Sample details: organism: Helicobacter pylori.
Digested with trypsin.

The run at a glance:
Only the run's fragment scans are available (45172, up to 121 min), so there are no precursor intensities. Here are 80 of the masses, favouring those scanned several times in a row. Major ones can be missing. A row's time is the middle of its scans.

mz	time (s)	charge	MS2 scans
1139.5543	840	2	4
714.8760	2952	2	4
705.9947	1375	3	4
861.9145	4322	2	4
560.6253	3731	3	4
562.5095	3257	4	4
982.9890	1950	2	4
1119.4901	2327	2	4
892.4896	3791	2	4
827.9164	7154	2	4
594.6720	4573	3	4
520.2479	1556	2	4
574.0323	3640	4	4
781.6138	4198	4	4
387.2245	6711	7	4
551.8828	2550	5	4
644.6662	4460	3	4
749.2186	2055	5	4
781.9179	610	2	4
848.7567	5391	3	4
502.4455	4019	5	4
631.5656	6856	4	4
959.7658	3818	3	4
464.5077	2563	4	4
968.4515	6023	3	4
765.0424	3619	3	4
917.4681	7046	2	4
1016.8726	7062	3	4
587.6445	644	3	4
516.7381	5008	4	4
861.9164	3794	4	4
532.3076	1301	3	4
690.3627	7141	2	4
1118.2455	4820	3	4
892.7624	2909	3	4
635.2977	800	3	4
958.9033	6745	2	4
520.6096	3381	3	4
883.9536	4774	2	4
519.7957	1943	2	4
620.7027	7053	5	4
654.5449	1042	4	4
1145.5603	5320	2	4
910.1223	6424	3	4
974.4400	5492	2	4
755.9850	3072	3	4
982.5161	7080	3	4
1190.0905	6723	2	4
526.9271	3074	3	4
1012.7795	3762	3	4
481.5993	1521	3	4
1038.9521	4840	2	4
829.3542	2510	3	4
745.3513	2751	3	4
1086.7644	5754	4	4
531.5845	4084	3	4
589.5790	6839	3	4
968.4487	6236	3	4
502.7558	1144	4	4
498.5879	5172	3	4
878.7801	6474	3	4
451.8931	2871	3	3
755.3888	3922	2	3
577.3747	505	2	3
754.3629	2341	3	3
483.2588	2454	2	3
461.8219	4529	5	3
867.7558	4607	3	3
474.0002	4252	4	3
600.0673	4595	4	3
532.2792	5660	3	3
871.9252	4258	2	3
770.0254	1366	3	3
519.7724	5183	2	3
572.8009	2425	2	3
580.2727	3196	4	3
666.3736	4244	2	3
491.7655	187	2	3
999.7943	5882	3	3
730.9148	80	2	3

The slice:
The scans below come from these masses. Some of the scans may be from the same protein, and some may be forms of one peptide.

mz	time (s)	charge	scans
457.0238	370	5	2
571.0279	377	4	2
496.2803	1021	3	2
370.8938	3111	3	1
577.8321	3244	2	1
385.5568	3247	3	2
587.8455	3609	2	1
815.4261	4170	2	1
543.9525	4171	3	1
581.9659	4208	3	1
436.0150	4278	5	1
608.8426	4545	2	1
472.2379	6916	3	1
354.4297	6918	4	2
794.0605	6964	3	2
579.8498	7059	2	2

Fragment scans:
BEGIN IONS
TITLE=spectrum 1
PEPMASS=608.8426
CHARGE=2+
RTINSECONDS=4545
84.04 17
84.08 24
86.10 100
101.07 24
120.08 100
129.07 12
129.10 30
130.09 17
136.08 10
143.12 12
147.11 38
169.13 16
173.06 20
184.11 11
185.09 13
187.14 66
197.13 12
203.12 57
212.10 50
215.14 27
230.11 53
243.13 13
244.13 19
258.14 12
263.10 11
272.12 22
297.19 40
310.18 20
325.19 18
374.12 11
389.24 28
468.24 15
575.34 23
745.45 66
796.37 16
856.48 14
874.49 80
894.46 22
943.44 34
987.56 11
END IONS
Peak identities: 147.11 (y1), 389.24 (y3), 575.34 (y5), 745.45 (y7), 874.49 (y8), 987.56 (y9), 129.07 (b2), 230.11 (b3), 129.10 (y1-18), 130.09 (y1-17), 258.14 (y2-18), 856.48 (y8-18), 212.10 (b3-18), 325.19 (b4-18), 101.07 (a2), 187.14 (internal TI-28), 197.13 (internal TI-18), 215.14 (internal TI), 243.13 (internal IE), 84.04 (imm. E-18), 84.08 (imm. K-17), 86.10 (imm. L/I)
ID: GATIEGLSVLEK - 0.99
From: Pyrroline-5-carboxylate reductase (proC, O25773)

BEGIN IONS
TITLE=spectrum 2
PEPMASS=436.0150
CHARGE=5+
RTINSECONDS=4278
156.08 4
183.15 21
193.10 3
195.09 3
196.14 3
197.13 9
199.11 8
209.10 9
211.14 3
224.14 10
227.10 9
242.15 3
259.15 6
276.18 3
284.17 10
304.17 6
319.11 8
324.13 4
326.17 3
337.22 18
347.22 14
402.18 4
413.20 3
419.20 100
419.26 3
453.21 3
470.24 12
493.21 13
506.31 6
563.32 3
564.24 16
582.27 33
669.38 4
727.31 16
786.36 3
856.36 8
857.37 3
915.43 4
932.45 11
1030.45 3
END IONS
Peak identities: 284.17 (y2), 470.24 (y4), 932.45 (y8), 304.17 (b2), 419.20 (b3), 582.27 (b4), 453.21 (y4-17), 915.43 (y8-17), 402.18 (b3-17), 276.18 (a2), 183.15 (internal PI-28), 195.09 (internal HG), 209.10 (internal AH), 211.14 (internal PI), 324.13 (internal DAH), 326.17 (internal PID), 413.20 (internal PIDS)
ID: RFDYPIDSLHGYEIDAHK - 0.90
From: Guanosine polyphosphate pyrophosphohydrolase (BIZ48_00800, A0A1Q9JB85)

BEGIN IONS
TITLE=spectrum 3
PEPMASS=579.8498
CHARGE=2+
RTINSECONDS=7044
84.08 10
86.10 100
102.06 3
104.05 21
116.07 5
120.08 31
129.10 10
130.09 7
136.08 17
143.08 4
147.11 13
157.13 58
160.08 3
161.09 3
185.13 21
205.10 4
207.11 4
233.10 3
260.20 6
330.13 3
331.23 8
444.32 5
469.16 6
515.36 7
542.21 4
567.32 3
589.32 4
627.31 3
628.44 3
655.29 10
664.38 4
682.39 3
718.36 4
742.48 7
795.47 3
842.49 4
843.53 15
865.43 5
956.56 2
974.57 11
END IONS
Peak identities: 147.11 (y1), 260.20 (y2), 331.23 (y3), 444.32 (y4), 515.36 (y5), 628.44 (y6), 742.48 (y7), 843.53 (y8), 974.57 (y9), 185.13 (b2), 129.10 (y1-18), 130.09 (y1-17), 956.56 (y9-18), 157.13 (a2), 205.10 (internal MT-28), 233.10 (internal MT), 84.08 (imm. K-17), 86.10 (imm. L/I), 104.05 (imm. M)
ID: AIMTNLALALK - 0.99
From: TonB-system energizer ExbB (exbB, A0AAE7DVZ5) (or a close relative)

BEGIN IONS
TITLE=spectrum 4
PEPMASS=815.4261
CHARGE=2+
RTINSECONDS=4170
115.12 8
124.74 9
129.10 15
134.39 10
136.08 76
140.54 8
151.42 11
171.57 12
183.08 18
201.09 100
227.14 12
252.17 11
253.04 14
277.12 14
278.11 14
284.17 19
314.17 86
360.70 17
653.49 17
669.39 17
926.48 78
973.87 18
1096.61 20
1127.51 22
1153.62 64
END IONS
Peak identities: 284.17 (y2), 926.48 (y8), 1153.62 (y11), 201.09 (b2), 314.17 (b3), 129.10 (y1-18), 183.08 (b2-18), 278.11 (internal YGG), 136.08 (imm. Y)
ID: EALYGGIAC[Carbamidomethyl]ANLLHK - 0.90
From: Guanosine polyphosphate pyrophosphohydrolase (BIZ48_00800, A0A1Q9JB85)

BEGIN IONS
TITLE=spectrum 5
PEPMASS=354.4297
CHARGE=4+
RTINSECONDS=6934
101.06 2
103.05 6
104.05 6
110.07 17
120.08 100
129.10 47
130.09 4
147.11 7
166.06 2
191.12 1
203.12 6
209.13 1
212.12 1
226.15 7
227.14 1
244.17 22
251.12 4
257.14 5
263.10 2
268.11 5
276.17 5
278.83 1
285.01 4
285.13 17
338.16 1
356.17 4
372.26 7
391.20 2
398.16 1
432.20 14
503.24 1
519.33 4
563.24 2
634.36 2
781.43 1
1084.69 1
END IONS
Peak identities: 147.11 (y1), 244.17 (y2), 372.26 (y3), 519.33 (y4), 634.36 (y5), 781.43 (y6), 356.17 (b3), 503.24 (b4), 129.10 (y1-18), 130.09 (y1-17), 226.15 (y2-18), 227.14 (y2-17), 338.16 (b3-18), 191.12 (a2), 257.14 (internal FH-28), 263.10 (internal FD), 276.17 (internal FK), 285.13 (internal FH), 432.20 (internal FHF), 563.24 (internal FHFM), 104.05 (imm. M), 110.07 (imm. H), 120.08 (imm. F)
ID: AFHFMFDFKPK - 0.99
From: Transporter (BB432_04595, A0AAX0RH75)

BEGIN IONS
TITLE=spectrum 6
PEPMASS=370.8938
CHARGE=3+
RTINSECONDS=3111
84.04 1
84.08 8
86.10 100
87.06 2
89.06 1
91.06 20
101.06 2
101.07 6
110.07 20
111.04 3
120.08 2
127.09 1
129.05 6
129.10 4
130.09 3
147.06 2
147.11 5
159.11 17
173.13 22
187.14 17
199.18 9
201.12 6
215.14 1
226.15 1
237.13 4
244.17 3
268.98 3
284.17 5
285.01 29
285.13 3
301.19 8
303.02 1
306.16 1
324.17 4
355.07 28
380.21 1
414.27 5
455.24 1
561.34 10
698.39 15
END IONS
Peak identities: 147.11 (y1), 244.17 (y2), 301.19 (y3), 414.27 (y4), 561.34 (y5), 698.39 (y6), 129.10 (y1-18), 130.09 (y1-17), 226.15 (y2-18), 199.18 (a2), 173.13 (internal LS-28), 201.12 (internal LS), 237.13 (internal VH), 285.13 (internal HF), 306.16 (internal SVH-18), 324.17 (internal SVH), 455.24 (internal HFLG), 84.08 (imm. K-17), 86.10 (imm. L/I), 110.07 (imm. H), 120.08 (imm. F)
ID: LLSVHFLGPK - 0.98
From: Transporter (BB432_04595, A0AAX0RH75)

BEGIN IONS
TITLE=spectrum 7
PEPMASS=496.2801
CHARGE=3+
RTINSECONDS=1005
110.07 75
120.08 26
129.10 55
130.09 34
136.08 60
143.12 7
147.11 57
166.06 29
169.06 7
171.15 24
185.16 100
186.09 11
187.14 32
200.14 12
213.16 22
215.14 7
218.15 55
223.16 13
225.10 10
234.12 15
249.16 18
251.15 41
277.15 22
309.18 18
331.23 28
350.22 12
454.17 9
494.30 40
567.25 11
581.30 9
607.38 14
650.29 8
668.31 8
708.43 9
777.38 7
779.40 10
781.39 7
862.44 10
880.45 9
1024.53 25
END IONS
Peak identities: 147.11 (y1), 218.15 (y2), 331.23 (y3), 494.30 (y4), 607.38 (y5), 708.43 (y6), 1024.53 (y9), 581.30 (y10(2+)), 213.16 (b2), 779.40 (b7), 880.45 (b8), 129.10 (y1-18), 130.09 (y1-17), 200.14 (y2-18), 862.44 (b8-18), 185.16 (a2), 187.14 (internal TL-28), 215.14 (internal TL), 223.16 (internal IH-28), 225.10 (internal HS), 249.16 (internal LY-28), 251.15 (internal IH), 277.15 (internal LY), 350.22 (internal VIH), 454.17 (internal HSND), 110.07 (imm. H), 136.08 (imm. Y)
ID: LVIHSNDTLYLAK - 0.99
From: Guanosine polyphosphate pyrophosphohydrolase (BIZ48_00800, A0A1Q9JB85)

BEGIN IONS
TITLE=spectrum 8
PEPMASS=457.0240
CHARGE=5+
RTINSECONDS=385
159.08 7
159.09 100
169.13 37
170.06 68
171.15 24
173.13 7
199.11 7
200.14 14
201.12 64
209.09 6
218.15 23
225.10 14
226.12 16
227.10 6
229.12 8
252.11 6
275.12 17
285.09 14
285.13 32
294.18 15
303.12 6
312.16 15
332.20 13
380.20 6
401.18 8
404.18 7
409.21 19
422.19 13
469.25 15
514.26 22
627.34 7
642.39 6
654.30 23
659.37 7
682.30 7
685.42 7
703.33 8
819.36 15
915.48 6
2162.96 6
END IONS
Peak identities: 218.15 (y2), 332.20 (y3), 469.25 (y4), 200.14 (y2-18), 201.12 (y2-17), 312.16 (internal PVD), 422.19 (internal FHH), 159.09 (imm. W)
ID: WDIFHHPVDAQSHEIHNKA - 0.60; something else - 0.40
From: TonB-system energizer ExbB (exbB, A0AAE7DVZ5), if the peptide is right

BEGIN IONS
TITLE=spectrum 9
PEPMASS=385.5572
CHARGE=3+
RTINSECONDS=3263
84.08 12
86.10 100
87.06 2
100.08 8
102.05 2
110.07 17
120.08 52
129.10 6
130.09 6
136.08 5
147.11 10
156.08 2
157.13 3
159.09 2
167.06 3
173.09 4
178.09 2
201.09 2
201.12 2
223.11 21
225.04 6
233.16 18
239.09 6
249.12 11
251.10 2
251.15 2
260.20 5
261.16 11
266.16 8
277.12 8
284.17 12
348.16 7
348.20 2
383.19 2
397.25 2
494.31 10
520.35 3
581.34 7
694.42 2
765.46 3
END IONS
Peak identities: 147.11 (y1), 284.17 (y2), 397.25 (y3), 494.31 (y4), 581.34 (y5), 694.42 (y6), 765.46 (y7), 261.16 (b2), 129.10 (y1-18), 130.09 (y1-17), 266.16 (y2-18), 233.16 (a2), 173.09 (internal EA-28), 201.09 (internal EA), 201.12 (internal LS), 249.12 (internal FE-28), 251.15 (internal LH), 277.12 (internal FE), 348.16 (internal FEA), 348.20 (internal PLH), 84.08 (imm. K-17), 86.10 (imm. L/I), 102.05 (imm. E), 110.07 (imm. H), 120.08 (imm. F)
ID: LFEALSPLHK - 0.99
From: Guanosine polyphosphate pyrophosphohydrolase (BIZ48_00800, A0A1Q9JB85)

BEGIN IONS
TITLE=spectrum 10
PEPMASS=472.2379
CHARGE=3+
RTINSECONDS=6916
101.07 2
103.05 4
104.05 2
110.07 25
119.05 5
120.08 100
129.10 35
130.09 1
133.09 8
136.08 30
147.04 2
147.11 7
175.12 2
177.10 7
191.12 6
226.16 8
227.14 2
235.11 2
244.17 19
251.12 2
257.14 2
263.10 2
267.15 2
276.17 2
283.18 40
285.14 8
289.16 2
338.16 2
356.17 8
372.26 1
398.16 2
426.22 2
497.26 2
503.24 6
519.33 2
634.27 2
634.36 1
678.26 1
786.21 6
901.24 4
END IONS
The same neutral mass as scan 5, in a different charge state and at about the same time. Recurring here: scan 5's b3, b4, y1, y2, y3, y4 and y5.
Peak identities: 147.11 (y1), 244.17 (y2), 372.26 (y3), 519.33 (y4), 634.36 (y5), 356.17 (b3), 503.24 (b4), 129.10 (y1-18), 130.09 (y1-17), 226.16 (y2-18), 227.14 (y2-17), 338.16 (b3-18), 191.12 (a2), 235.11 (internal FD-28), 257.14 (internal FH-28), 263.10 (internal FD), 276.17 (internal FK), 285.14 (internal FH), 104.05 (imm. M), 110.07 (imm. H), 120.08 (imm. F)
ID: AFHFMFDFKPK - 0.99
From: Transporter (BB432_04595, A0AAX0RH75)

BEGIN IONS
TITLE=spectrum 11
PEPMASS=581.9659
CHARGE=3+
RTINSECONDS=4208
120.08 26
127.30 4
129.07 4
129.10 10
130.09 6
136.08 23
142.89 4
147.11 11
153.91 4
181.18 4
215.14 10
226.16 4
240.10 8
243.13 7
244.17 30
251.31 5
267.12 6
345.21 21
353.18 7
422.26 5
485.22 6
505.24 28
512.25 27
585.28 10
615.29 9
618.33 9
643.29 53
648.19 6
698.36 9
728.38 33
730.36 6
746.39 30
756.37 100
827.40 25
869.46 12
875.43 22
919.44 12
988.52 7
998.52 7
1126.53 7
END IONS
Peak identities: 147.11 (y1), 244.17 (y2), 345.21 (y3), 505.24 (y4), 618.33 (y5), 746.39 (y6), 875.43 (y7), 988.52 (y8), 512.25 (b4), 643.29 (b5), 756.37 (b6), 869.46 (b7), 129.10 (y1-18), 130.09 (y1-17), 226.16 (y2-18), 728.38 (y6-18), 215.14 (internal IE-28), 243.13 (internal IE)
ID: ERPEMIIEQIC[Carbamidomethyl]TPK - 0.99
From: Pyrroline-5-carboxylate reductase (proC, O25773)

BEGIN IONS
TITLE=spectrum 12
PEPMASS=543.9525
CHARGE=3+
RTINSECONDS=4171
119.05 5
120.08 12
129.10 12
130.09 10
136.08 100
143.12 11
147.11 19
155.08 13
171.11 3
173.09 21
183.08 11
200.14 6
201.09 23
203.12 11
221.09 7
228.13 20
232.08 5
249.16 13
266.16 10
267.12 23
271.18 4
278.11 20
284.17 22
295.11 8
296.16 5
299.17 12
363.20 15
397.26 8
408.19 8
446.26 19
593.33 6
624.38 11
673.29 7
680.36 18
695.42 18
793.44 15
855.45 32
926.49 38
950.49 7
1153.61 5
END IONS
Same neutral mass as scan 4, at another charge and at about the same time. Shared peaks include that scan's b2, y2, y8 and y11.
Peak identities: 147.11 (y1), 284.17 (y2), 397.26 (y3), 624.38 (y5), 695.42 (y6), 855.45 (y7), 926.49 (y8), 1153.61 (y11), 201.09 (b2), 129.10 (y1-18), 130.09 (y1-17), 266.16 (y2-18), 183.08 (b2-18), 296.16 (b3-18), 173.09 (a2), 143.12 (internal GI-28), 171.11 (internal GI), 200.14 (internal NL-28), 221.09 (internal YG), 228.13 (internal NL), 232.08 (internal AC[Carbamidomethyl]), 278.11 (internal YGG), 299.17 (internal ANL), 136.08 (imm. Y)
ID: EALYGGIAC[Carbamidomethyl]ANLLHK - 0.99
From: Guanosine polyphosphate pyrophosphohydrolase (BIZ48_00800, A0A1Q9JB85)

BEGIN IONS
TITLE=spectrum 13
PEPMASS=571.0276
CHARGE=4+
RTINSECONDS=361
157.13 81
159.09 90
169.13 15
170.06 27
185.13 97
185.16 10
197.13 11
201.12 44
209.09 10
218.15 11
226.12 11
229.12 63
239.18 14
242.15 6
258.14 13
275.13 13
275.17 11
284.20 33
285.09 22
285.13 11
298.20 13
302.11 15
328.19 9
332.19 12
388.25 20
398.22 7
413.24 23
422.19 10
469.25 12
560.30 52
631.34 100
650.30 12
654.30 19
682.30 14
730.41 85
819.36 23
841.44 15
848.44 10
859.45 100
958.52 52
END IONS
Peak identities: 218.15 (y2), 332.19 (y3), 469.25 (y4), 848.44 (y7), 302.11 (b2), 201.12 (y2-17), 159.09 (imm. W)
ID: WDIFHHPVDAQSHEIHNKA - 0.90
From: TonB-system energizer ExbB (exbB, A0AAE7DVZ5)
Likely interfering peptide: ALVEVAGDLQK, charge 2, m/z 571.82; its peaks: 185.13 (b2), 275.17 (y2), 284.20 (b3), 388.25 (y3), 413.24 (b4), 560.30 (y5), 631.34 (y6), 730.41 (y7), 859.45 (y8), 958.52 (y9)

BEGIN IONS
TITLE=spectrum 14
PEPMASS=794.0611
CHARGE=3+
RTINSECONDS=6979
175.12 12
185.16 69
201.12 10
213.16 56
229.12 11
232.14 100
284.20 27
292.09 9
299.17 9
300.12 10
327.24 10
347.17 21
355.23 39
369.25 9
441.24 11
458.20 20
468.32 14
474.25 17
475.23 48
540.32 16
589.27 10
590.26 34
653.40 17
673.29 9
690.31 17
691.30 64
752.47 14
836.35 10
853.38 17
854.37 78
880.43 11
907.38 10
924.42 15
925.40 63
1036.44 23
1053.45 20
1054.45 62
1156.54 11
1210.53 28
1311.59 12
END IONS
Peak identities: nothing assigned
ID: no peptide assigned

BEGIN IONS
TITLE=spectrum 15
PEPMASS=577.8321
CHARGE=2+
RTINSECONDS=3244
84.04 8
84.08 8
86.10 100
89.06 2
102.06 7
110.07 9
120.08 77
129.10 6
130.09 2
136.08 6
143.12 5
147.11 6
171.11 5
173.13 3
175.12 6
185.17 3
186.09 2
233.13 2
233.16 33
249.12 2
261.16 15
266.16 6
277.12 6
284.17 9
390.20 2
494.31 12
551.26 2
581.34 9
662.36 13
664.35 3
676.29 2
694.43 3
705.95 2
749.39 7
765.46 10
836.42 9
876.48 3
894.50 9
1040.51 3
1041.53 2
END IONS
Same neutral mass as scan 9, at another charge and at about the same time. The peaks in common include that scan's b2, y1, y2, y4, y5, y6 and y7.
Peak identities: 147.11 (y1), 284.17 (y2), 494.31 (y4), 581.34 (y5), 694.43 (y6), 765.46 (y7), 894.50 (y8), 261.16 (b2), 390.20 (b3), 129.10 (y1-18), 130.09 (y1-17), 266.16 (y2-18), 876.48 (y8-18), 233.16 (a2), 249.12 (internal FE-28), 277.12 (internal FE), 84.04 (imm. E-18), 84.08 (imm. K-17), 86.10 (imm. L/I), 102.06 (imm. E), 110.07 (imm. H), 120.08 (imm. F)
ID: LFEALSPLHK - 0.99
From: Guanosine polyphosphate pyrophosphohydrolase (BIZ48_00800, A0A1Q9JB85)

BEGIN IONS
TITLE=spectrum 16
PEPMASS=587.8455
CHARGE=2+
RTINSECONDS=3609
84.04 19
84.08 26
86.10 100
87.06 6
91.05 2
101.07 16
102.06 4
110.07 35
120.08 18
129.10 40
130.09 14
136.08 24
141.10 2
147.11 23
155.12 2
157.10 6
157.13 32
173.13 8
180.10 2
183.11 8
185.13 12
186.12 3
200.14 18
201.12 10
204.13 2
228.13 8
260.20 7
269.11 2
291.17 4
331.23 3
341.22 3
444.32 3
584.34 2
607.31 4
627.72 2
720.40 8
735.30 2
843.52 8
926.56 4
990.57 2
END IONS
Compared with scan 3, the neutral mass is about 15.99 Da heavier. Shared peaks include scan 3's b2, y1, y2, y3 and y4. Shifted by that mass: that scan's y9 to 990.57.
Peak identities: 147.11 (y1), 260.20 (y2), 331.23 (y3), 444.32 (y4), 990.57 (y9), 185.13 (b2), 129.10 (y1-18), 130.09 (y1-17), 926.56 (y9-64), 157.13 (a2), 200.14 (internal NL-28), 228.13 (internal NL), 84.08 (imm. K-17), 86.10 (imm. L/I), 87.06 (imm. N)
ID: AIM[Oxidation]TNLALALK - 0.99
From: TonB-system energizer ExbB (exbB, A0AAE7DVZ5) (or a close relative)

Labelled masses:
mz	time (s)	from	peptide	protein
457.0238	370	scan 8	WDIFHHPVDAQSHEIHNKA (uncertain)	exbB, if the peptide is right
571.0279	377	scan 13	WDIFHHPVDAQSHEIHNKA	exbB
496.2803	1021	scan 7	LVIHSNDTLYLAK	Guanosine polyphosphate pyrophosphohydrolase (A0A1Q9JB85)
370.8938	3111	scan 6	LLSVHFLGPK	Transporter (A0AAX0RH75)
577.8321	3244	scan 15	LFEALSPLHK	Guanosine polyphosphate pyrophosphohydrolase (A0A1Q9JB85)
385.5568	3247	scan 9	LFEALSPLHK	Guanosine polyphosphate pyrophosphohydrolase (A0A1Q9JB85)
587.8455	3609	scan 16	AIM[Oxidation]TNLALALK	exbB (or a close relative)
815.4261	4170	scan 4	EALYGGIAC[Carbamidomethyl]ANLLHK	Guanosine polyphosphate pyrophosphohydrolase (A0A1Q9JB85)
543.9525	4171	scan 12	EALYGGIAC[Carbamidomethyl]ANLLHK	Guanosine polyphosphate pyrophosphohydrolase (A0A1Q9JB85)
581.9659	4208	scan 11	ERPEMIIEQIC[Carbamidomethyl]TPK	proC
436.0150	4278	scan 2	RFDYPIDSLHGYEIDAHK	Guanosine polyphosphate pyrophosphohydrolase (A0A1Q9JB85)
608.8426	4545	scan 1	GATIEGLSVLEK	proC
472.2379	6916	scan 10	AFHFMFDFKPK	Transporter (A0AAX0RH75)
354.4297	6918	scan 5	AFHFMFDFKPK	Transporter (A0AAX0RH75)
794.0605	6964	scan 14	unassigned	-
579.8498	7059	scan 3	AIMTNLALALK	exbB (or a close relative)

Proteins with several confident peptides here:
- Scans 1 and 11: 2 peptides of Pyrroline-5-carboxylate reductase (proC, O25773). These scans cover residues 212-237 of its 257 residues.
- Scans 2, 4, 7, 9, 12 and 15: 4 peptides of Guanosine polyphosphate pyrophosphohydrolase (BIZ48_00800, A0A1Q9JB85). These scans cover residues 115-129, 214-231, 335-344 and 455-467 of its 484 residues.
- Scans 3, 13 and 16: 2 peptides of TonB-system energizer ExbB (exbB, A0AAE7DVZ5). These scans cover residues 92-102 and 132-150 of its 150 residues. 1 of the peptides could also come from a close relative. Scan 8 may belong here too.
- Scans 5, 6 and 10: 2 peptides of Transporter (BB432_04595, A0AAX0RH75). These scans cover residues 194-204 and 407-416 of its 442 residues.